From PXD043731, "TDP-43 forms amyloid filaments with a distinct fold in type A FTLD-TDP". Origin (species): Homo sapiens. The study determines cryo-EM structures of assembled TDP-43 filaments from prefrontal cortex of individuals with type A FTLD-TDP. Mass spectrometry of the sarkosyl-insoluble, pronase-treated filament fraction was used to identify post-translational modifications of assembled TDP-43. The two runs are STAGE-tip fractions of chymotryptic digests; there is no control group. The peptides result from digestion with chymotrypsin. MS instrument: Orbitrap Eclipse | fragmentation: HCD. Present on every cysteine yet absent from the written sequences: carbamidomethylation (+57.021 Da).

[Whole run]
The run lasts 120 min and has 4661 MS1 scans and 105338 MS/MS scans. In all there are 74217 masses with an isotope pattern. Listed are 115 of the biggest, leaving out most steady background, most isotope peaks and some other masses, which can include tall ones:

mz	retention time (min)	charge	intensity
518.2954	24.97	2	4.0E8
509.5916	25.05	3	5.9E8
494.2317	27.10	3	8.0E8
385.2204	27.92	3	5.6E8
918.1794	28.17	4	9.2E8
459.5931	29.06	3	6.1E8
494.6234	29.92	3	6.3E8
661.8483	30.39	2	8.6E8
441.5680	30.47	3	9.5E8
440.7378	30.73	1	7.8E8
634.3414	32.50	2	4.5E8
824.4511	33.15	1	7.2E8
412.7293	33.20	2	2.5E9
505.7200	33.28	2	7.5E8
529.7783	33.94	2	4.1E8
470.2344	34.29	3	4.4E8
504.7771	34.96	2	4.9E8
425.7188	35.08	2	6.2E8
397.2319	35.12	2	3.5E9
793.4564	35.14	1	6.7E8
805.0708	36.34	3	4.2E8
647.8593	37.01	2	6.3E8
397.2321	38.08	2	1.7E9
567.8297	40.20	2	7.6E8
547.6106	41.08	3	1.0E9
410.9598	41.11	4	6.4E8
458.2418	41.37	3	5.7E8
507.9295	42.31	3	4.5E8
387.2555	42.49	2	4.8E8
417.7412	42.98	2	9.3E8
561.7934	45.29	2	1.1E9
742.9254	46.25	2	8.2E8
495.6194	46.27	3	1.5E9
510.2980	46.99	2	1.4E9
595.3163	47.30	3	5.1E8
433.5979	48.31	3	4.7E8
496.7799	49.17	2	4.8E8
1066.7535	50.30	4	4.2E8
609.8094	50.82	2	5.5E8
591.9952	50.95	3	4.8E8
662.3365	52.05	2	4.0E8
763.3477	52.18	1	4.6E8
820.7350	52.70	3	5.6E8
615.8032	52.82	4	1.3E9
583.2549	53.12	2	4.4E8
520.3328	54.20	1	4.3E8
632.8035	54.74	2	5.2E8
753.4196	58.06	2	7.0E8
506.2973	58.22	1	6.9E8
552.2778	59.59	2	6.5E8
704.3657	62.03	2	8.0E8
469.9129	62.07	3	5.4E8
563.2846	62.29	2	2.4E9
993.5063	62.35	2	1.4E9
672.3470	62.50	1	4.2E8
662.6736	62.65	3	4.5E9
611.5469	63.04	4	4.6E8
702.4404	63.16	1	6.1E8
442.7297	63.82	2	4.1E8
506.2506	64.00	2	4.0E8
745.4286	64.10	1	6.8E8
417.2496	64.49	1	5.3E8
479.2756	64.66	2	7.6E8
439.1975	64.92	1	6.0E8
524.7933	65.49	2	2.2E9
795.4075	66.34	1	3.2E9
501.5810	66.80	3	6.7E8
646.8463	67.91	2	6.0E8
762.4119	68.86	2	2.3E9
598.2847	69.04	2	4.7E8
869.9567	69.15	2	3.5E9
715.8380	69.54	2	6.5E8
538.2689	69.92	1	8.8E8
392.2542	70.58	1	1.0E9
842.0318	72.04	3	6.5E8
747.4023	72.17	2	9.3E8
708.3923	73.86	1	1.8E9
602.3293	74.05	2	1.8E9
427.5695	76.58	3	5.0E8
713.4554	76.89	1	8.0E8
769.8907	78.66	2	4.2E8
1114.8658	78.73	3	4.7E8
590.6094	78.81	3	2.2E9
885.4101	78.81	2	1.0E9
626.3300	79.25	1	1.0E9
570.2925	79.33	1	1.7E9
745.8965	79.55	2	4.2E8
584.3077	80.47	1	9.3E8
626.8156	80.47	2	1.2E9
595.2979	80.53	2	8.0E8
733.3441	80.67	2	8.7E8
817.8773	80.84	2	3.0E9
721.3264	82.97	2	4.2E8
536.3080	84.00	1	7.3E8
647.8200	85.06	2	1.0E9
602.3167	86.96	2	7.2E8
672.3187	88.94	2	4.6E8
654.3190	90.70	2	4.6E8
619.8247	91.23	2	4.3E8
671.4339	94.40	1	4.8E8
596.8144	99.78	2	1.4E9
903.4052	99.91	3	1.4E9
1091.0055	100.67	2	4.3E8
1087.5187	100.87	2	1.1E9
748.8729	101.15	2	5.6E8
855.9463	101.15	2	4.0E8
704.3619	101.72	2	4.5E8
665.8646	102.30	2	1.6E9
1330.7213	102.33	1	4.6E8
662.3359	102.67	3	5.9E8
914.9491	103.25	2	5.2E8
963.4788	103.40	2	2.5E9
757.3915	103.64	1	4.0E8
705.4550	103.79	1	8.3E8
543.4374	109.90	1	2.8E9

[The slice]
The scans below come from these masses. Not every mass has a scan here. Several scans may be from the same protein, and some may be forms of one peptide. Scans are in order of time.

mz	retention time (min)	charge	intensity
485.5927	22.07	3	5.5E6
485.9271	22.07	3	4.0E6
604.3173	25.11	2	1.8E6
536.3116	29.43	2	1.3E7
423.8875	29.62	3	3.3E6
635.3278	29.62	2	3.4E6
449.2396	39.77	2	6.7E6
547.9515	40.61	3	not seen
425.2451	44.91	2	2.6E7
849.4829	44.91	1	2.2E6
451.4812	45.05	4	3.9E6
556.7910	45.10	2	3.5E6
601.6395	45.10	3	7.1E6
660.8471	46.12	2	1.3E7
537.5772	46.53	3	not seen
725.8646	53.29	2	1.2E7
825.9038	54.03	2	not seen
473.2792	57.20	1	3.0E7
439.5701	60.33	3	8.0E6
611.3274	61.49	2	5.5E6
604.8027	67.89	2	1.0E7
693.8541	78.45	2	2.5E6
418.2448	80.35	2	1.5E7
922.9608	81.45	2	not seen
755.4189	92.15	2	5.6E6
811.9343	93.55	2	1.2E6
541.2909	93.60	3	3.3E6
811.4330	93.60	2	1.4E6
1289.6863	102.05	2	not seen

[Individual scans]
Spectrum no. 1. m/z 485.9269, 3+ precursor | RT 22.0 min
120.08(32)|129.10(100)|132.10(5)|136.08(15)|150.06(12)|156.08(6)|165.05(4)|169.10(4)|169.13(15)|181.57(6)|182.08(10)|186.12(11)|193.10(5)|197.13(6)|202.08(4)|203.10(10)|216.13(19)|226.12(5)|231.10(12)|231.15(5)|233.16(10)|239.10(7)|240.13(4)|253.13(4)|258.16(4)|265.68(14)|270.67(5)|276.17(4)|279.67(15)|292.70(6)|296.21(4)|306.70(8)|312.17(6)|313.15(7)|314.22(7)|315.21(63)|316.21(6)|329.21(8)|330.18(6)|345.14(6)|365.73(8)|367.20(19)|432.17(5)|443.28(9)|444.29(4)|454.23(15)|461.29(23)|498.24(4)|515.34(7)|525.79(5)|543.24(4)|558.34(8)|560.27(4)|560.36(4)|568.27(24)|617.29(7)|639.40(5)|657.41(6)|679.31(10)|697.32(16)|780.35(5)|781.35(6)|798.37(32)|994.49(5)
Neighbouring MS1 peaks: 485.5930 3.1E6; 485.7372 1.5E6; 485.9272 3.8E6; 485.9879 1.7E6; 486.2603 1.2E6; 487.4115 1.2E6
Fragment matches: 120.08 imm F, 136.08 imm Y, 169.10 b(2)-NH3, 169.13 int PV-CO, 182.08 y(1), 186.12 b(2), 197.13 int PV, 202.08 int NS, 203.10 int TE-CO, 216.13 int SK, 231.10 int TE, 231.15 b(4)^2, 239.10 y(2), 270.67 b(5)-H2O^2, 276.17 int KF, 279.67 b(5)^2, 296.21 b(3)-H2O, 312.17 int NSK-H2O, 314.22 b(3), 329.21 b(6)^2, 330.18 int NSK, 345.14 int TEN, 367.20 y(3), 432.17 int TENS, 443.28 b(4)-H2O, 454.23 y(4), 461.29 b(4), 558.34 b(5), 568.27 y(5), 639.40 b(6)-H2O, 657.41 b(6), 679.31 y(6)-H2O, 697.32 y(6), 780.35 y(7)-H2O, 798.37 y(7), 994.49 y(9)
Hits:
* GKKFPVTENSKGY with an M+1 precursor, 0.99
From: Nicotinamide phosphoribosyltransferase (NAMPT, P43490)

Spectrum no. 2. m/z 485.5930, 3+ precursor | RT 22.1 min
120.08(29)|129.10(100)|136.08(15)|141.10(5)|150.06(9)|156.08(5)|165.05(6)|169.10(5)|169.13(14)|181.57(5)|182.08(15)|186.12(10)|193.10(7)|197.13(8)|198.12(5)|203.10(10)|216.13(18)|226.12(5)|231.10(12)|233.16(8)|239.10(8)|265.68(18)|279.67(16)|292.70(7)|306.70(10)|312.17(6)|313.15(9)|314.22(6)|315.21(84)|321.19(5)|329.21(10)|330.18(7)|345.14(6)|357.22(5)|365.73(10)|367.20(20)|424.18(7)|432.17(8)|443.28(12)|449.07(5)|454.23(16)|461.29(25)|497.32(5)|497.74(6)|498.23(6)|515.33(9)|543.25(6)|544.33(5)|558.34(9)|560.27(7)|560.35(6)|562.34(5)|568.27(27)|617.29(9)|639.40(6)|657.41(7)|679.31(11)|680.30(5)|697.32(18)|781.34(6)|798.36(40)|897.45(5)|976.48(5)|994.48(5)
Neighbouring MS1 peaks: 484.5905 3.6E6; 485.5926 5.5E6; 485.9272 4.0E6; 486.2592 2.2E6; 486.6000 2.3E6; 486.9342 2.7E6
Fragment matches: 120.08 imm F, 136.08 imm Y, 169.10 b(2)-NH3, 169.13 int PV-CO, 182.08 y(1), 186.12 b(2), 197.13 int PV, 198.12 int SK-H2O, 203.10 int TE-CO, 216.13 int SK, 231.10 int TE, 239.10 y(2), 279.67 b(5)^2, 312.17 int NSK-H2O, 314.22 b(3), 329.21 b(6)^2, 330.18 int NSK, 345.14 int TEN, 367.20 y(3), 432.17 int TENS, 443.28 b(4)-H2O, 454.23 y(4), 461.29 b(4), 497.74 y(9)^2, 558.34 b(5), 568.27 y(5), 639.40 b(6)-H2O, 657.41 b(6), 679.31 y(6)-H2O, 680.30 y(6)-NH3, 697.32 y(6), 781.34 y(7)-NH3, 798.36 y(7), 976.48 y(9)-H2O, 994.48 y(9)
Hits:
* GKKFPVTENSKGY, 0.99
From: Nicotinamide phosphoribosyltransferase (NAMPT, P43490)

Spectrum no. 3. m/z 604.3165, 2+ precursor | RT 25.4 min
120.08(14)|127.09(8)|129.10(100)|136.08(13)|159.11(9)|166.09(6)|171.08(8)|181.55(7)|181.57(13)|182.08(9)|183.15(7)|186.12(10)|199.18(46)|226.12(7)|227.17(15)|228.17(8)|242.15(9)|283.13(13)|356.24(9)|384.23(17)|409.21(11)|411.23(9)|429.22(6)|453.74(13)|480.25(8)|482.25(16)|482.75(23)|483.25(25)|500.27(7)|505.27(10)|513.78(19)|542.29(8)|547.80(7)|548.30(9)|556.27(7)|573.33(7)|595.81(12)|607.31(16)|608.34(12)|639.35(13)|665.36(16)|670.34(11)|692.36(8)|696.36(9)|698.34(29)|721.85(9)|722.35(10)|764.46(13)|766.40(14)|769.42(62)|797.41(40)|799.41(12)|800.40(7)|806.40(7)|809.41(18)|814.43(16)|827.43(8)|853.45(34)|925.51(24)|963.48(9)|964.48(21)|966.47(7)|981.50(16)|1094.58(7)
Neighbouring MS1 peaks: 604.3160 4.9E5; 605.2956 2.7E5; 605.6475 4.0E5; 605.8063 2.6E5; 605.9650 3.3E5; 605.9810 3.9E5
Fragment matches: 136.08 imm Y, 182.08 y(1), 283.13 y(2), 356.24 a(3), 384.23 b(3), 411.23 y(3), 505.27 b(9)-NH3^2, 513.78 b(9)^2, 595.81 prec-NH3^2, 670.34 a(6), 698.34 b(6), 769.42 a(7), 797.41 b(7), 925.51 b(8)
Hits:
* RNIPGCVKTY, 0.99
From: Diacylglycerol kinase gamma (DGKG, P49619)

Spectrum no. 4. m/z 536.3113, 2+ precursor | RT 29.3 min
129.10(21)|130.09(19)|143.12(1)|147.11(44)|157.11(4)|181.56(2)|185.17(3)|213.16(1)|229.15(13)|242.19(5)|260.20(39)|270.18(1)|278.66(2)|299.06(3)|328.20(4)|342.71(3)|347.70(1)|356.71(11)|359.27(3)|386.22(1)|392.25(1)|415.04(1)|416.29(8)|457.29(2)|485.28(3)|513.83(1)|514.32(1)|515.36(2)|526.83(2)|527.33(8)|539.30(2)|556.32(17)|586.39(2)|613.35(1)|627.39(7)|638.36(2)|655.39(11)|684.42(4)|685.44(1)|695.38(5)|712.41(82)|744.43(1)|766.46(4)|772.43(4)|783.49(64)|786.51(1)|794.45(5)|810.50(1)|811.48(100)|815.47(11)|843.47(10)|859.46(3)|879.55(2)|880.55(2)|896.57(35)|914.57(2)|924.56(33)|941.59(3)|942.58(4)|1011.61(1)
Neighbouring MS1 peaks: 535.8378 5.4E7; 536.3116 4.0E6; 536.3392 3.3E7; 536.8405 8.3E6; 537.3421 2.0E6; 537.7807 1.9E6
Fragment matches: 185.17 a(2), 213.16 b(2), 229.15 y(2), 744.43 a(7), 772.43 b(7), 815.47 a(8), 843.47 b(8), 859.46 y(8)
Hits:
* IVSRSTQAPL, 0.85
From: Nicotinamide phosphoribosyltransferase (NAMPT, P43490)

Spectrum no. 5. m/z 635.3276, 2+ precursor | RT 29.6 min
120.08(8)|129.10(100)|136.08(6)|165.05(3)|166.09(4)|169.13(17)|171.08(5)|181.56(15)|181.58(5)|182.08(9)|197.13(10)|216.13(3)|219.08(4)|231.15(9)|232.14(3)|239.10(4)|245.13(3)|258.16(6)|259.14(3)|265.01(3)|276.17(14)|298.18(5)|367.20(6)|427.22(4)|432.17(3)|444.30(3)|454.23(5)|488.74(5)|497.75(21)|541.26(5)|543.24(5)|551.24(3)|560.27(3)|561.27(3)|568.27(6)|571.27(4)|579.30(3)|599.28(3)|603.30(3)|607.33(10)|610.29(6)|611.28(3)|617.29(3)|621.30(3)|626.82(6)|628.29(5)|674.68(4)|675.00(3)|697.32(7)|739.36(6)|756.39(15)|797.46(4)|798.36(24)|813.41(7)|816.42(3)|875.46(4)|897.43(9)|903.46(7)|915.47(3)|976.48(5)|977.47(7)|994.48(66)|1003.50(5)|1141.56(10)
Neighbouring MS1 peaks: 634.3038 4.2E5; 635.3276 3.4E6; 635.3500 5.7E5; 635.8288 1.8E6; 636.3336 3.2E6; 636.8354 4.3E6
Against scan 2, this peptide measures about 185.12 Da lighter. Recurring here: that scan's y(2), y(3), y(4), y(5), y(6), y(7), y(9) and y(9)^2. Moved by the same mass: scan 2's b(4) to 276.17 (b(2) here).
Fragment matches: 120.08 imm F, 136.08 imm Y, 169.13 int PV-CO, 182.08 y(1), 197.13 int PV, 216.13 int SK, 239.10 y(2), 245.13 int FP, 258.16 b(2)-H2O, 259.14 b(2)-NH3, 276.17 b(2), 298.18 int PVT, 367.20 y(3), 427.22 int PVTE, 432.17 int TENS, 454.23 y(4), 488.74 y(9)-H2O^2, 497.75 y(9)^2, 541.26 int PVTEN, 551.24 y(5)-NH3, 568.27 y(5), 571.27 y(10)^2, 626.82 prec-NH3^2, 628.29 int PVTENS, 697.32 y(6), 798.36 y(7), 816.42 b(7), 875.46 a(8), 897.43 y(8), 903.46 b(8), 976.48 y(9)-H2O, 977.47 y(9)-NH3, 994.48 y(9), 1141.56 y(10)
Hits:
* KFPVTENSKGY, 0.99
From: Nicotinamide phosphoribosyltransferase (NAMPT, P43490)

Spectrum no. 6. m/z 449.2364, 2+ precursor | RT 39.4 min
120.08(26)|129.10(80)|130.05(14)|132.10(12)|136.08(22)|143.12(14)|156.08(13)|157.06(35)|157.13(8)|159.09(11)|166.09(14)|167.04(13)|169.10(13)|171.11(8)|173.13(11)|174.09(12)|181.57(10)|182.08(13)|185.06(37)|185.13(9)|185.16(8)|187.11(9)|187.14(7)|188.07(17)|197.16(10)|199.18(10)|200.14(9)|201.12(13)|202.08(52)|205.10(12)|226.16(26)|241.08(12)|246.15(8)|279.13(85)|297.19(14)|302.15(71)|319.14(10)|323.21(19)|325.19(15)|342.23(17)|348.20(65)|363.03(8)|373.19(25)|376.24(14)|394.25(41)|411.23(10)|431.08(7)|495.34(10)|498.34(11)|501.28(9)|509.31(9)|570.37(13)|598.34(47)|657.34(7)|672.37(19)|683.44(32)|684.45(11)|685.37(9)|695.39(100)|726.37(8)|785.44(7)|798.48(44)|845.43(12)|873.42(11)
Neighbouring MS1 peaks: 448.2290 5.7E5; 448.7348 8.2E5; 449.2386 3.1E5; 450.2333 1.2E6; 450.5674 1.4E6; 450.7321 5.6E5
Fragment matches: 159.09 imm W, 174.09 a(2), 185.06 b(2)-NH3, 202.08 b(2), 205.10 y(1), 297.19 int PKA, 302.15 y(2), 323.21 int PPK, 348.20 y(6)^2, 373.19 y(3), 394.25 int PPKA, 501.28 y(4), 598.34 y(5), 695.39 y(6)
Hits:
* SNPPKAPW with an M+1 precursor, 0.99
From: Signal transducer and activator of transcription 2 (STAT2, P52630)

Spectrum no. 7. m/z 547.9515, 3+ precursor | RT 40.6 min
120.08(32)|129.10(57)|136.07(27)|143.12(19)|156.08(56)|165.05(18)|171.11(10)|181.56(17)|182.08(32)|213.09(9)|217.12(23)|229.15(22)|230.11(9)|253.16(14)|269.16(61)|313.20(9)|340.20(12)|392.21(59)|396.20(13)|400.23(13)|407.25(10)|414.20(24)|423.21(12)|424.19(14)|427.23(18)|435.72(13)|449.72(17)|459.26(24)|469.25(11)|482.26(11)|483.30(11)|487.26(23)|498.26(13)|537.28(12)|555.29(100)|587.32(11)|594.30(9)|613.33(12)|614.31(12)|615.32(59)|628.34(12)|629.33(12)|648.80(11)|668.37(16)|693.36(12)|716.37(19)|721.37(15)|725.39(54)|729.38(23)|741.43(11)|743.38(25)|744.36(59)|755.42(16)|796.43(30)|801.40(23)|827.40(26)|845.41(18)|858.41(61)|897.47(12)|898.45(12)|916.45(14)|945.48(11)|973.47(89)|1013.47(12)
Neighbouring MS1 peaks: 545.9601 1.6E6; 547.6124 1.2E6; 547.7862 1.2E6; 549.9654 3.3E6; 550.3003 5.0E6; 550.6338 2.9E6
Fragment matches: 143.12 int GI-CO, 171.11 int GI, 230.11 int TAG, 269.16 y(2), 313.20 b(3), 340.20 y(3), 400.23 b(4), 414.20 b(8)-H2O^2, 423.21 b(8)^2, 427.23 y(4), 449.72 b(9)-H2O^2, 459.26 a(5), 469.25 b(5)-H2O, 487.26 b(5), 498.26 y(5), 537.28 y(6)-H2O, 555.29 y(6), 587.32 a(6), 615.32 b(6), 668.37 y(7), 716.37 a(7), 725.39 y(8), 744.36 b(7), 796.43 y(9), 827.40 b(8)-H2O, 845.41 b(8), 897.47 y(10), 898.45 b(9)-H2O, 916.45 b(9), 973.47 b(10)
Hits:
* RGVSSQETAGIGASAHL with an M+1 precursor, 0.99
From: Nicotinamide phosphoribosyltransferase (NAMPT, P43490)

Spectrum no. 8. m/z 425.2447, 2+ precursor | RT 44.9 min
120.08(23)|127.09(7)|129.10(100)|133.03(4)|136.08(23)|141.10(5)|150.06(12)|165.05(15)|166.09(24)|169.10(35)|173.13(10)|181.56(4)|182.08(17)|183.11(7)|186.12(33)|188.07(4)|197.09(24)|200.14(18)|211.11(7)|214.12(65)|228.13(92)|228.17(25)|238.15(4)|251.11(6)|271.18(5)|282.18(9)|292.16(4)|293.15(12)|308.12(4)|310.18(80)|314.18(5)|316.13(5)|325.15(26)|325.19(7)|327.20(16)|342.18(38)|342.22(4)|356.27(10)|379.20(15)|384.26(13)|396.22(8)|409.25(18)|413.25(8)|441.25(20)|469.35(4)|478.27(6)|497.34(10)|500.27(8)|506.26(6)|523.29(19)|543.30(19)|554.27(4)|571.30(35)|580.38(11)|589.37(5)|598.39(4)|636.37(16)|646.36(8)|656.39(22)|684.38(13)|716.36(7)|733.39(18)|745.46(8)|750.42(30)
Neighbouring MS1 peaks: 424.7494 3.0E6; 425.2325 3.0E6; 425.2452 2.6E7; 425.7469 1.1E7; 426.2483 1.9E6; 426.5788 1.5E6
Fragment matches: 136.08 imm Y, 182.08 y(1), 186.12 a(2), 197.09 b(2)-NH3, 214.12 b(2), 292.16 y(2)-H2O, 293.15 y(2)-NH3, 310.18 y(2), 327.20 b(3), 342.18 int NLN, 342.22 int NVK, 409.25 y(3), 413.25 a(4), 441.25 b(4), 506.26 y(4)-NH3, 523.29 y(4), 636.37 y(5), 733.39 y(6)-NH3, 750.42 y(6)
Hits:
* VNLNVKY, 0.99
From: Polypyrimidine tract-binding protein 2 (PTBP2, Q9UKA9)

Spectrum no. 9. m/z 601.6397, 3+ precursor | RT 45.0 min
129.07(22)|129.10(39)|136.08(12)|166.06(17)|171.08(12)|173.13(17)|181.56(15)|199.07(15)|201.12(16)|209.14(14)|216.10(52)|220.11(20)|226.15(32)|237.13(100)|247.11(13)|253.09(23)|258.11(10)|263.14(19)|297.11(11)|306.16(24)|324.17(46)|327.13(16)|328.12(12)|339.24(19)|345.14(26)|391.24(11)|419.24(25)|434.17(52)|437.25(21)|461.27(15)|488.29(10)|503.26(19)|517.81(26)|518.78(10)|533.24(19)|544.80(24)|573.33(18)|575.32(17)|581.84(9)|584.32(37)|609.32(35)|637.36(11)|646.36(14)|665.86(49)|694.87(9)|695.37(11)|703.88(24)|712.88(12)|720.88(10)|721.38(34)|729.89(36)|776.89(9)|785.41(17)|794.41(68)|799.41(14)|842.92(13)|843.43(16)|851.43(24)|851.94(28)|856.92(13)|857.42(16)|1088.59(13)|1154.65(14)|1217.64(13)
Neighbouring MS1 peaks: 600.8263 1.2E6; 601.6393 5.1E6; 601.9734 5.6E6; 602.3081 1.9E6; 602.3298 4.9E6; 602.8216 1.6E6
Fragment matches: 136.08 imm Y, 199.07 b(2)-NH3, 216.10 b(2), 297.11 y(2), 327.13 b(3)-H2O, 328.12 b(3)-NH3, 345.14 b(3), 434.17 y(3), 533.24 y(4), 544.80 y(9)^2, 609.32 y(10)^2, 665.86 y(11)^2, 720.88 y(12)-H2O^2, 721.38 y(12)-NH3^2, 729.89 y(12)^2, 785.41 y(13)-H2O^2, 794.41 y(13)^2, 842.92 y(14)-NH3^2, 843.43 y(14)-NH3^2 13C, 851.43 y(14)^2, 851.94 y(14)^2 13C, 1088.59 y(9), 1217.64 y(10)
Hits:
* TNEQLESARKIVHDY, 0.99
From: Sideroflexin-1 (SFXN1, Q9H9B4)

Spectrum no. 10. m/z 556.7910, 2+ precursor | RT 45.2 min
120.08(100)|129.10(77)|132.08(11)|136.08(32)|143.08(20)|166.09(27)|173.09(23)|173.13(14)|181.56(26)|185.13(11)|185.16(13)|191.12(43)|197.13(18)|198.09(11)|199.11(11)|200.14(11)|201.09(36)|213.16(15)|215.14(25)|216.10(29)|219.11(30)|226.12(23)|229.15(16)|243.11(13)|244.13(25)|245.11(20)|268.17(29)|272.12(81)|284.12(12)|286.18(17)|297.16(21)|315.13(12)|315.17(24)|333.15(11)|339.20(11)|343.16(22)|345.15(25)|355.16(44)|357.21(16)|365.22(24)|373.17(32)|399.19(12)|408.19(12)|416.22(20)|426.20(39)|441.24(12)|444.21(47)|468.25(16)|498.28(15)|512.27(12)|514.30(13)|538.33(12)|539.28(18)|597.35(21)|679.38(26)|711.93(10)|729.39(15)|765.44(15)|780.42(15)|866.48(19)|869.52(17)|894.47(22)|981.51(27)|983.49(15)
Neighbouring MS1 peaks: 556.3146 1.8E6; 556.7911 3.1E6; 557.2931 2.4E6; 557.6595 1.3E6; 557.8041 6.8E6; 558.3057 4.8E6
Fragment matches: 120.08 imm F, 166.09 y(1), 191.12 a(2), 198.09 int TGG-H2O, 216.10 int TGG, 219.11 b(2), 315.17 int GGTV, 333.15 b(3), 365.22 y(3), 679.38 y(7), 780.42 y(8), 894.47 y(9)
Hits:
* FANTGGTVKAF, 0.99
From: Polypyrimidine tract-binding protein 2 (PTBP2, Q9UKA9)

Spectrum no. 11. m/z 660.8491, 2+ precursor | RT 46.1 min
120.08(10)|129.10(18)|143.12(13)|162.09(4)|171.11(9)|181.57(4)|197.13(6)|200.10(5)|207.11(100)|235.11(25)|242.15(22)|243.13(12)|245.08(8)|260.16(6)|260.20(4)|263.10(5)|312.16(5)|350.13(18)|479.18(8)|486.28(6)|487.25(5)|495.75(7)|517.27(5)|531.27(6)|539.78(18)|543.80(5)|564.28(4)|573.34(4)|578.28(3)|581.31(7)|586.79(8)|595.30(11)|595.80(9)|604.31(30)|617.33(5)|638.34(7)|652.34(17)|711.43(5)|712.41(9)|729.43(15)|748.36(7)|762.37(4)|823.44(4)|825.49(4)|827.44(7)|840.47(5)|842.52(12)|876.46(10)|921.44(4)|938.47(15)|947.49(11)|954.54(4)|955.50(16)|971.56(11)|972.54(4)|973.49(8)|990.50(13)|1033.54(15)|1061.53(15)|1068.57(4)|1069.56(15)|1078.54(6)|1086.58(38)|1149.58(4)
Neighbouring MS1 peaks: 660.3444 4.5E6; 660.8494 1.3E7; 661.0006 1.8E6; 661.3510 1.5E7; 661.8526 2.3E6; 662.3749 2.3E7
Fragment matches: 120.08 imm F, 200.10 int AQ, 207.11 a(2), 235.11 b(2), 242.15 y(2)-H2O, 243.13 y(2)-NH3, 245.08 int DE, 260.16 y(2), 263.10 int FD, 350.13 b(3), 479.18 b(4), 486.28 y(8)^2, 495.75 b(8)^2, 531.27 b(9)^2, 543.80 y(9)^2, 573.34 y(5), 586.79 b(10)-NH3^2, 595.30 b(10)^2, 617.33 y(10)^2, 652.34 prec-NH3^2, 712.41 y(6)-NH3, 729.43 y(6), 748.36 b(6), 825.49 y(7)-NH3, 842.52 y(7), 876.46 b(7), 954.54 y(8)-NH3, 971.56 y(8), 973.49 b(8)-NH3, 990.50 b(8), 1033.54 a(9), 1061.53 b(9), 1068.57 y(9)-H2O, 1069.56 y(9)-NH3, 1086.58 y(9)
Hits:
* SFDEIRKNAQL, 0.99
From: Nicotinamide phosphoribosyltransferase (NAMPT, P43490)

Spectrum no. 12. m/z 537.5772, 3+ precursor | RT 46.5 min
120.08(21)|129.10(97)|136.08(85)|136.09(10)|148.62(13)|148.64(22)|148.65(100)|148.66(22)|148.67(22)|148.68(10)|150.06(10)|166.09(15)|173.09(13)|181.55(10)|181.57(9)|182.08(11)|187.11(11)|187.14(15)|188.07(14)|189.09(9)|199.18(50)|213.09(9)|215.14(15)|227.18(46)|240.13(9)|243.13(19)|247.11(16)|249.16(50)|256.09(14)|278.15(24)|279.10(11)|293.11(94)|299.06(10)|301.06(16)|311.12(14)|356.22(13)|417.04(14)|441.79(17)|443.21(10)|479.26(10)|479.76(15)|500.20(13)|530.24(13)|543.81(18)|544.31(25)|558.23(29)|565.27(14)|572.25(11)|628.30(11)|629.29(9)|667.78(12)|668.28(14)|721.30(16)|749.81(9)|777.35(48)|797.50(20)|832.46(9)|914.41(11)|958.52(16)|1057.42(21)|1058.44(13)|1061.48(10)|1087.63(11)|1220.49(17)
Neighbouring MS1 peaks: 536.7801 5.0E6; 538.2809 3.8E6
Fragment matches: 120.08 imm F, 136.08 imm Y, 150.06 y(1), 249.16 a(2), 278.15 y(2), 500.20 int PDTGE, 565.27 y(5), 628.30 int PDTGEK, 667.78 y(12)^2, 668.28 y(12)^2 13C, 777.35 y(7), 914.41 y(8), 1061.48 y(9)
Hits:
* IYDSAFHPDTGEKM, 0.50
* LYDSAFHPDTGEKM, 0.50
Mass alone cannot separate the I and L versions.
From: Sideroflexin-1 (SFXN1, Q9H9B4) (or a close relative)

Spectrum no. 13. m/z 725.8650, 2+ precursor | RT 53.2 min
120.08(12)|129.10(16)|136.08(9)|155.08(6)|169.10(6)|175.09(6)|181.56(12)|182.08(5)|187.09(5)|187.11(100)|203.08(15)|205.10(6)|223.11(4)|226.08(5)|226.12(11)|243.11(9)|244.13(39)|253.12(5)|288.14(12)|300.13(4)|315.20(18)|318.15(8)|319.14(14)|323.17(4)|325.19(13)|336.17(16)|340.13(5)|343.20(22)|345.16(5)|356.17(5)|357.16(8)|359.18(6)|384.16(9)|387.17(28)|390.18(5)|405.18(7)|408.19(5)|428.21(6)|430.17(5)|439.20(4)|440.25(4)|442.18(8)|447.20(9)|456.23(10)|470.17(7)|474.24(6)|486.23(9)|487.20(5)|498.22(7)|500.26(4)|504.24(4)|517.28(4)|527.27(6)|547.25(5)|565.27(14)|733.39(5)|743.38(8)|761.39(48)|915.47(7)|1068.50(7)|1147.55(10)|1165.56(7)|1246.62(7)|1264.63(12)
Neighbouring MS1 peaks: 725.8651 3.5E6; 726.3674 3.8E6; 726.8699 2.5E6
Fragment matches: 136.08 imm Y, 169.10 y(2)-H2O, 187.11 y(2), 203.08 b(2)-H2O, 318.15 int PGY, 405.18 int PGYS, 440.25 int KDPV, 547.25 b(5)-H2O, 565.27 b(5), 743.38 b(7)-H2O, 761.39 b(7), 915.47 b(9), 1147.55 b(11)-H2O, 1165.56 b(11), 1246.62 b(12)-H2O, 1264.63 b(12)
Hits:
* YGTKDPVPGYSVPA, 0.90
From: Nicotinamide phosphoribosyltransferase (NAMPT, P43490)

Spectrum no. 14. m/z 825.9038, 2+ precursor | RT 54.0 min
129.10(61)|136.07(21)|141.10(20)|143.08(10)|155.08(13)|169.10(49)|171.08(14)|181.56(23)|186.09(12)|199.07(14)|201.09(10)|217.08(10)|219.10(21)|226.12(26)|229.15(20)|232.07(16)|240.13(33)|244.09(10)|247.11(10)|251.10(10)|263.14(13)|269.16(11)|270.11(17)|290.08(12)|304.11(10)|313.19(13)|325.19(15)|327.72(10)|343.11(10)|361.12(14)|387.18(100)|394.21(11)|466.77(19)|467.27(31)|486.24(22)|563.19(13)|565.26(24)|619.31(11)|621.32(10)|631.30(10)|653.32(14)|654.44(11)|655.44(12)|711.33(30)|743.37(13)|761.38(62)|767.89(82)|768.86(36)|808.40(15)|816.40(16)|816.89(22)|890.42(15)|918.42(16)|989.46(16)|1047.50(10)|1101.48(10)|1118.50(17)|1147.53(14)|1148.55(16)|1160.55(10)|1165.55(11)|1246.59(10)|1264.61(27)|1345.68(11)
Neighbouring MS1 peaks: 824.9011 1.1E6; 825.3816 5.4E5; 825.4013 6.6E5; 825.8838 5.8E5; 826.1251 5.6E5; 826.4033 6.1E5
Relative to scan 13, the neutral mass is about 200.08 Da heavier. Shared peaks include that scan's b(5), b(7), b(11) and b(12). Shifted by that mass: scan 13's y(2) to 387.18 (y(4) here).
Fragment matches: 136.07 imm Y, 201.09 y(2)-H2O, 219.10 y(2), 240.13 int PAA, 387.18 y(4), 565.26 b(5), 743.37 b(7)-H2O, 761.38 b(7), 816.89 prec-H2O^2, 890.42 y(9), 1147.53 b(11)-H2O, 1165.55 b(11), 1246.59 b(12)-H2O, 1264.61 b(12)
Hits:
* YGTKDPVPGYSVPAAE, 0.90
From: Nicotinamide phosphoribosyltransferase (NAMPT, P43490)

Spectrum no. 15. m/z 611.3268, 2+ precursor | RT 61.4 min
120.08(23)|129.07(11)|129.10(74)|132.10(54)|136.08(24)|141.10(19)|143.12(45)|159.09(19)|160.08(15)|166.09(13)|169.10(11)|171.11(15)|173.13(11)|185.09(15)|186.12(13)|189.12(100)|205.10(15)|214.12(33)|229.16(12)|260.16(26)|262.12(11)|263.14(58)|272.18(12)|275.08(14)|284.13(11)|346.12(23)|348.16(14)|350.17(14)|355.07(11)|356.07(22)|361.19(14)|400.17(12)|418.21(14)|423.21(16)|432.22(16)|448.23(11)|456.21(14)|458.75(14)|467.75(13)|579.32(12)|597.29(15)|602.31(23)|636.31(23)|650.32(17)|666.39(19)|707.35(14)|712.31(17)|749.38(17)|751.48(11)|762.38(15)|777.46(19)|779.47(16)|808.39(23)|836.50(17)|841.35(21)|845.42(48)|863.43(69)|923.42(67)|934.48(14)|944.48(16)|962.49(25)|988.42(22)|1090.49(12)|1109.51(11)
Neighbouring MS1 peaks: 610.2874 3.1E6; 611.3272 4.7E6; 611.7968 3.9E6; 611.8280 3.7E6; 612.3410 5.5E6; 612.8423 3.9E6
Fragment matches: 120.08 imm F, 132.10 y(1), 171.11 y(2)-H2O, 186.12 a(2), 189.12 y(2), 214.12 b(2), 260.16 y(3), 361.19 b(3), 423.21 b(8)-H2O^2, 432.22 b(8)^2, 762.38 b(7), 845.42 b(8)-H2O, 863.43 b(8), 944.48 b(9)-H2O, 962.49 b(9)
Hits:
* VNFKGTDTVAGL, 0.99
From: Nicotinamide phosphoribosyltransferase (NAMPT, P43490)
Probable co-eluting peptide: IWDTAGQERF [z=2] - 166.09 y(1), 636.31 y(5), 707.35 y(6), 808.39 y(7), 923.42 y(8)

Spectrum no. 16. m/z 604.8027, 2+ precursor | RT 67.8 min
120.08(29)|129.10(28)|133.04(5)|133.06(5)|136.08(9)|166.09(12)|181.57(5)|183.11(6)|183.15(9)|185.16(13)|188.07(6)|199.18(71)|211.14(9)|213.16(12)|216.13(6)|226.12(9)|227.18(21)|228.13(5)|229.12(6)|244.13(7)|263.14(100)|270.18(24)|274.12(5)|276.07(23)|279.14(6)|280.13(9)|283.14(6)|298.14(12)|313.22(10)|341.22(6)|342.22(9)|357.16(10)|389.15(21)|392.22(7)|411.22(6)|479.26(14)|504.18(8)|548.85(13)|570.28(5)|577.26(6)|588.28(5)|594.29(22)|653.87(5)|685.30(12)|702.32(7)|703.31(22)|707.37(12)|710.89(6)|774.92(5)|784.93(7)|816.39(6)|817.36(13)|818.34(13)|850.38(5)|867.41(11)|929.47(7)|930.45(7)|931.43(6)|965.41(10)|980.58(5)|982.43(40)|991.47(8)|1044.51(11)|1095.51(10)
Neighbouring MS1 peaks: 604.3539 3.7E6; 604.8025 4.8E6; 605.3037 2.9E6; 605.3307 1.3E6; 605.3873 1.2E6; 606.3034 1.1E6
Fragment matches: 120.08 imm F, 133.04 imm C(cam), 166.09 y(1), 199.18 a(2), 227.18 b(2), 280.13 y(2), 389.15 int LDC, 479.26 y(4), 504.18 int DCID, 577.26 y(5)-NH3, 594.29 y(5), 707.37 y(6), 850.38 y(7)-NH3, 867.41 y(7), 929.47 b(8), 965.41 y(8)-NH3, 982.43 y(8), 1095.51 y(9)
Hits:
* ILDCIDKANF, 0.99
From: Diacylglycerol kinase gamma (DGKG, P49619)

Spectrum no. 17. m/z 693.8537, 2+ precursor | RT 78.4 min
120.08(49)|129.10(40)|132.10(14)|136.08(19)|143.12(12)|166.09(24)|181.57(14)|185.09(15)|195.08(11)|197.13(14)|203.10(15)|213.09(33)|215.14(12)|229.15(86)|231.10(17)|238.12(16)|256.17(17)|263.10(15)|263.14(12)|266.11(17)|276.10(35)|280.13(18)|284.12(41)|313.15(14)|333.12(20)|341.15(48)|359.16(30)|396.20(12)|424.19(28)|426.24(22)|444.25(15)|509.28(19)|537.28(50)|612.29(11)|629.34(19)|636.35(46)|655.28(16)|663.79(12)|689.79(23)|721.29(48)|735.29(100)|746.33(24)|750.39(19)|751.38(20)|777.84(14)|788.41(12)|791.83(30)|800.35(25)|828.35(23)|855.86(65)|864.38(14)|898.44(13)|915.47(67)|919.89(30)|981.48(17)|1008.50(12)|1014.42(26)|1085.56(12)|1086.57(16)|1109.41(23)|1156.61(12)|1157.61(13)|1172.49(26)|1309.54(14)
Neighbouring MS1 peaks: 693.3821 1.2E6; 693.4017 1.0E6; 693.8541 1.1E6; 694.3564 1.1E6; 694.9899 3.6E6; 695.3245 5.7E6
Fragment matches: 120.08 imm F, 166.09 y(1), 203.10 a(2), 213.09 b(2)-H2O, 231.10 b(2), 263.10 y(2)-NH3, 280.13 y(2), 284.12 b(3)-H2O, 341.15 b(4)-H2O, 359.16 b(4), 629.34 y(5), 898.44 y(9)-NH3, 915.47 y(9), 1008.50 b(11), 1085.56 y(11), 1086.57 y(11) 13C, 1156.61 y(12), 1157.61 y(12) 13C
Hits:
* ETAGIGASAHLVNF, 0.99
From: Nicotinamide phosphoribosyltransferase (NAMPT, P43490)

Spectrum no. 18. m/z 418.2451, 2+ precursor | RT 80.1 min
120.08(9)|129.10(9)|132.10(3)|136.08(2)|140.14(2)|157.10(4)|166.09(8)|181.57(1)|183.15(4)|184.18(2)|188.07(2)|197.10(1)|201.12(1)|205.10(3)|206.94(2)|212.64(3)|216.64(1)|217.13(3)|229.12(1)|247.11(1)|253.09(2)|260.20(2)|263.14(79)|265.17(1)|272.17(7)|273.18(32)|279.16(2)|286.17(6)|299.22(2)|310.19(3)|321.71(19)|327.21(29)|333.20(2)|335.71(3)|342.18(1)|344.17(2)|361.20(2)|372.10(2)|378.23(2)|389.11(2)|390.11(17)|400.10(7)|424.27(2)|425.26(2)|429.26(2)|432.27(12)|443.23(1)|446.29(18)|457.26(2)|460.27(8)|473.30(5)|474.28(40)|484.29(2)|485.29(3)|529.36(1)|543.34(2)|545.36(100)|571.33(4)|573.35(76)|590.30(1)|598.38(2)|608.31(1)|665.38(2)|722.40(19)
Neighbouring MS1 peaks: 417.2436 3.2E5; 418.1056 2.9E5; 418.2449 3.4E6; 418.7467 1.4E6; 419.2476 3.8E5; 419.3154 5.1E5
Fragment matches: 120.08 imm F, 166.09 y(1), 263.14 y(2), 299.22 a(3), 310.19 b(3)-NH3, 327.21 b(3), 335.71 b(6)^2, 361.20 int GRF, 446.29 a(4), 457.26 b(4)-NH3, 460.27 int GRFV, 474.28 b(4), 545.36 a(5), 573.35 b(5), 665.38 y(5), 722.40 y(6)
Hits:
* IGRFVPF, 0.99
From: Sideroflexin-1 (SFXN1, Q9H9B4)

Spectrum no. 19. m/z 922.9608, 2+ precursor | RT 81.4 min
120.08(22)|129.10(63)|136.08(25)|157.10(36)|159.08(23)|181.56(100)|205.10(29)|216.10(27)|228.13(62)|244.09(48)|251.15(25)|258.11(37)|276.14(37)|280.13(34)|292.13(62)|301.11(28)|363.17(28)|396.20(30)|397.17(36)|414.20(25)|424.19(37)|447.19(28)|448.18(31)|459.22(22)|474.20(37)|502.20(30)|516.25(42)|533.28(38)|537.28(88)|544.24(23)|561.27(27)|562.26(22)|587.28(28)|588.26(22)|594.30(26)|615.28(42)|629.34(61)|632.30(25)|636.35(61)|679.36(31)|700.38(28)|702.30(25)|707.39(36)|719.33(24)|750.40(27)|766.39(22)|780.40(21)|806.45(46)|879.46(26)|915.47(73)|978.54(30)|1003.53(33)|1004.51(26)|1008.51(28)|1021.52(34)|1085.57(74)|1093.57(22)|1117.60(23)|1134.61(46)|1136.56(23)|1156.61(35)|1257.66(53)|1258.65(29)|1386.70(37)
Against scan 17, this peptide measures about 458.21 Da heavier. Recurring here: that scan's y(2), y(5), y(9), y(11) and y(12).
Fragment matches: 120.08 imm F, 129.10 a(2), 157.10 b(2), 216.10 int GAS, 228.13 int GIG, 280.13 y(2), 459.22 b(5), 588.26 b(6), 629.34 y(5), 700.38 y(6), 915.47 y(9), 1085.57 y(11), 1156.61 y(12), 1257.66 y(13), 1386.70 y(14)
Hits:
* GVSSQETAGIGASAHLVNF, 0.99
From: Nicotinamide phosphoribosyltransferase (NAMPT, P43490)

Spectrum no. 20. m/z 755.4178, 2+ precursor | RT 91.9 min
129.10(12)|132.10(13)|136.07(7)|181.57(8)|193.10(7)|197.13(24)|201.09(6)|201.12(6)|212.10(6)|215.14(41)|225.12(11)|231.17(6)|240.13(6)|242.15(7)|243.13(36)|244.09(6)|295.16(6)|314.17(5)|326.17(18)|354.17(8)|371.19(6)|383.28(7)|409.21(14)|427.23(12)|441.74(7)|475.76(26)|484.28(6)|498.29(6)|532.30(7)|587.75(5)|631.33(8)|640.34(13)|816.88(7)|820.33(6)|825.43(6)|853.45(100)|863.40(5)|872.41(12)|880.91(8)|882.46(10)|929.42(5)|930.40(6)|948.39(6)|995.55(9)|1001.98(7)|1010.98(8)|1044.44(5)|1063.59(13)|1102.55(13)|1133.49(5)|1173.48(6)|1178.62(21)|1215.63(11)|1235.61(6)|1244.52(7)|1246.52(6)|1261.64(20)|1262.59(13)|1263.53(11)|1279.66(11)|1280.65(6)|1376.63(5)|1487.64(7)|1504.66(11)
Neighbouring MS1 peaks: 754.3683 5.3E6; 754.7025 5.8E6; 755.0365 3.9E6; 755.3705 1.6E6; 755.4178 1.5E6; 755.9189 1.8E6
Fragment matches: 132.10 y(1), 231.17 y(2), 326.17 int PLD, 383.28 b(3), 427.23 b(8)^2, 475.76 b(9)^2, 532.30 b(10)^2, 631.33 b(12)-H2O^2, 640.34 b(12)^2, 853.45 b(8), 1063.59 b(10), 1178.62 b(11), 1261.64 b(12)-H2O, 1279.66 b(12)
Hits:
* IIRPDSGNPLDTVL, 0.99
From: Nicotinamide phosphoribosyltransferase (NAMPT, P43490)

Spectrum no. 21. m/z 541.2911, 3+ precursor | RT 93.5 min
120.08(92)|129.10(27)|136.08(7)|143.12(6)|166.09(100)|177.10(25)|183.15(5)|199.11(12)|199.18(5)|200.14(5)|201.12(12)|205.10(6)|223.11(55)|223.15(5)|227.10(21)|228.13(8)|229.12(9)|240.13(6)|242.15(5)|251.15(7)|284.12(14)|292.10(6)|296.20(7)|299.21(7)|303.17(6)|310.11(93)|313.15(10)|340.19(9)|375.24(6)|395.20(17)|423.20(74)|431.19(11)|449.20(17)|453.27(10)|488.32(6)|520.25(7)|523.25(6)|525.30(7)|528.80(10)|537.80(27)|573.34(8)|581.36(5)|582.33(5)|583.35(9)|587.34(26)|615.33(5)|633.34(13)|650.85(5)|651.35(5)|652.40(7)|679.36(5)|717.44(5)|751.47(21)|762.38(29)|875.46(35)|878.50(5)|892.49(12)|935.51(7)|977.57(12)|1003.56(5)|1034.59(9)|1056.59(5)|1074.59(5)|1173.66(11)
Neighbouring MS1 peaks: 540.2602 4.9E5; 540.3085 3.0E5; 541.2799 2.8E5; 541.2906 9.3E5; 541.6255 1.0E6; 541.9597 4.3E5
Fragment matches: 120.08 imm F, 166.09 y(1), 199.11 int PE-CO, 200.14 int KA, 205.10 y(2)-H2O, 223.11 y(2), 223.15 int HL-CO, 227.10 int PE, 251.15 int HL, 284.12 int PEG, 292.10 b(3)-H2O, 299.21 int KAV, 310.11 b(3), 340.19 int PIE, 395.20 a(4), 423.20 b(4), 431.19 y(4)-H2O, 449.20 y(4), 453.27 int LPIE, 520.25 b(5), 528.80 b(10)-H2O^2, 537.80 b(10)^2, 581.36 int PIEIK, 587.34 b(11)^2, 615.33 b(6)-H2O, 633.34 b(6), 652.40 int PIEIKA, 762.38 b(7), 875.46 b(8), 1003.56 b(9), 1056.59 b(10)-H2O, 1074.59 b(10), 1173.66 b(11)
Hits:
* DGHLPIEIKAVPEGF, 0.99
From: Nicotinamide phosphoribosyltransferase (NAMPT, P43490)

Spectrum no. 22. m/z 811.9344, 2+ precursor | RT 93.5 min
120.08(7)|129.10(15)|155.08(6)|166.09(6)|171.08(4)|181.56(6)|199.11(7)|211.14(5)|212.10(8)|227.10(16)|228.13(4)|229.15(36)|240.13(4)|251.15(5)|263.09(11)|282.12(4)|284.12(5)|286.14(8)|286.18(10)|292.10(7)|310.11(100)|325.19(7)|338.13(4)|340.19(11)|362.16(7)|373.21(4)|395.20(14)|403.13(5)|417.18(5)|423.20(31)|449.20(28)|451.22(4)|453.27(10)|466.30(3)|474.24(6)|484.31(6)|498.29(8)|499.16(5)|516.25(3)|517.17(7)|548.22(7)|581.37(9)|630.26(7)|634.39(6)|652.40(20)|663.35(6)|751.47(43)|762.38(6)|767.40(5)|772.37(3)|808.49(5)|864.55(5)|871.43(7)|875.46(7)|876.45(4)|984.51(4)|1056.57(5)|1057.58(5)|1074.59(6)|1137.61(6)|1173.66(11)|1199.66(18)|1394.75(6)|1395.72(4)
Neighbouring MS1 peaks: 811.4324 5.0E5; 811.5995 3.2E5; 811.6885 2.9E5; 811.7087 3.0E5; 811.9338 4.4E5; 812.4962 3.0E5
Fragment matches: 120.08 imm F, 166.09 y(1), 282.12 a(3), 284.12 int PEG, 292.10 b(3)-H2O, 310.11 b(3), 340.19 int PIE, 395.20 a(4), 423.20 b(4), 449.20 y(4), 453.27 int LPIE, 484.31 int IEIK, 581.37 int PIEIK, 652.40 int PIEIKA, 762.38 b(7), 875.46 b(8), 1074.59 b(10), 1173.66 b(11), 1199.66 y(11)
Hits:
* DGHLPIEIKAVPEGF with an M+1 precursor, 0.99
From: Nicotinamide phosphoribosyltransferase (NAMPT, P43490)

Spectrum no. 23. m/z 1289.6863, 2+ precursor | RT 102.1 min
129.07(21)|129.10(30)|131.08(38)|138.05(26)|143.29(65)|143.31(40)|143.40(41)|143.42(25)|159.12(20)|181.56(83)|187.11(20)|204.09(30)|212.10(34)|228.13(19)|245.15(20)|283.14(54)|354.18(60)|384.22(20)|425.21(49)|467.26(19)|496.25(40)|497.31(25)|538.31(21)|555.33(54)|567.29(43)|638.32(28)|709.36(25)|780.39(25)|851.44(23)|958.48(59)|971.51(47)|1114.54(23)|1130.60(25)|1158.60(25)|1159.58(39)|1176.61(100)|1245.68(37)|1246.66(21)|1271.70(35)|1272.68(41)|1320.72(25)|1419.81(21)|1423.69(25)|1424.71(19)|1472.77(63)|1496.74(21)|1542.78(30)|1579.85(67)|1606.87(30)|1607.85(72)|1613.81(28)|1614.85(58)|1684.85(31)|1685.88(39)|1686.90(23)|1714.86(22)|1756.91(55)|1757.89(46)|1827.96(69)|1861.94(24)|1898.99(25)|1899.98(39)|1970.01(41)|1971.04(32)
Fragment matches: 467.26 b(5), 538.31 b(6), 971.51 y(11), 1159.58 y(13), 1542.78 y(17), 1606.87 b(19), 1613.81 y(18), 1684.85 y(19), 1685.88 b(20)-H2O, 1686.90 b(20)-NH3
Hits:
* AIPNAAAAAAAAAAGRVGMPGVSAGGNTVL with an M+1 precursor, 0.60
From: Polypyrimidine tract-binding protein 2 (PTBP2, Q9UKA9), if the peptide is right

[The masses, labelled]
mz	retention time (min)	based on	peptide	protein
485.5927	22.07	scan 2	GKKFPVTENSKGY	NAMPT
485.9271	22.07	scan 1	GKKFPVTENSKGY with an M+1 precursor	NAMPT
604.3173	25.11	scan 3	RNIPGCVKTY	DGKG
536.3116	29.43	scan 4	IVSRSTQAPL	NAMPT
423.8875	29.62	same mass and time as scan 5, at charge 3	KFPVTENSKGY	NAMPT
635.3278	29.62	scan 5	KFPVTENSKGY	NAMPT
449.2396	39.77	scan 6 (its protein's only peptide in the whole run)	SNPPKAPW with an M+1 precursor	STAT2 (rests on one peptide)
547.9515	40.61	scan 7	RGVSSQETAGIGASAHL with an M+1 precursor	NAMPT
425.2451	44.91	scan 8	VNLNVKY	PTBP2
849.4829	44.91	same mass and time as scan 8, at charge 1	VNLNVKY	PTBP2
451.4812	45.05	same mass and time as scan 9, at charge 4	TNEQLESARKIVHDY	SFXN1
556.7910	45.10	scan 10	FANTGGTVKAF	PTBP2
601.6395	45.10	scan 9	TNEQLESARKIVHDY	SFXN1
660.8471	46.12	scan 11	SFDEIRKNAQL	NAMPT
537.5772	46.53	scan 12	IYDSAFHPDTGEKM (I or L uncertain)	SFXN1 (or a close relative)
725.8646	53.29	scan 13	YGTKDPVPGYSVPA	NAMPT
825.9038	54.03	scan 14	YGTKDPVPGYSVPAAE	NAMPT
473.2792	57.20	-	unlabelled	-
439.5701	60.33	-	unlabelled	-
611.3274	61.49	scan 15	VNFKGTDTVAGL	NAMPT
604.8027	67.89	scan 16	ILDCIDKANF	DGKG
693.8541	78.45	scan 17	ETAGIGASAHLVNF	NAMPT
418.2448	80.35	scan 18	IGRFVPF	SFXN1
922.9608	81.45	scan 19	GVSSQETAGIGASAHLVNF	NAMPT
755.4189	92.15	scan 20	IIRPDSGNPLDTVL	NAMPT
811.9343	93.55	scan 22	DGHLPIEIKAVPEGF with an M+1 precursor	NAMPT
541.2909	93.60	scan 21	DGHLPIEIKAVPEGF	NAMPT
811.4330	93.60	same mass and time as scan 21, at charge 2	DGHLPIEIKAVPEGF	NAMPT
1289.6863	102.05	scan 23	AIPNAAAAAAAAAAGRVGMPGVSAGGNTVL with an M+1 precursor (uncertain)	PTBP2, if the peptide is right

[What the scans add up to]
- Scans 1, 2, 4, 5, 7, 11, 13, 14, 15, 17, 19, 20, 21 and 22: 12 peptides of Nicotinamide phosphoribosyltransferase (NAMPT, P43490). These scans cover residues 109-123, 196-224, 231-246, 299-322, 329-341 and 472-482 of its 491 residues.
- Scans 3 and 16: 2 peptides of Diacylglycerol kinase gamma (DGKG, P49619). These scans cover residues 316-325 and 499-508 of its 791 residues.
- Scans 8 and 10: 2 peptides of Polypyrimidine tract-binding protein 2 (PTBP2, Q9UKA9). These scans cover residues 258-264 and 475-485 of its 531 residues. Scan 23 may belong here too.
- Scans 9, 12 and 18: 3 peptides of Sideroflexin-1 (SFXN1, Q9H9B4). These scans cover residues 40-54, 74-87 and 176-182 of its 322 residues. 1 of the peptides could also come from a close relative.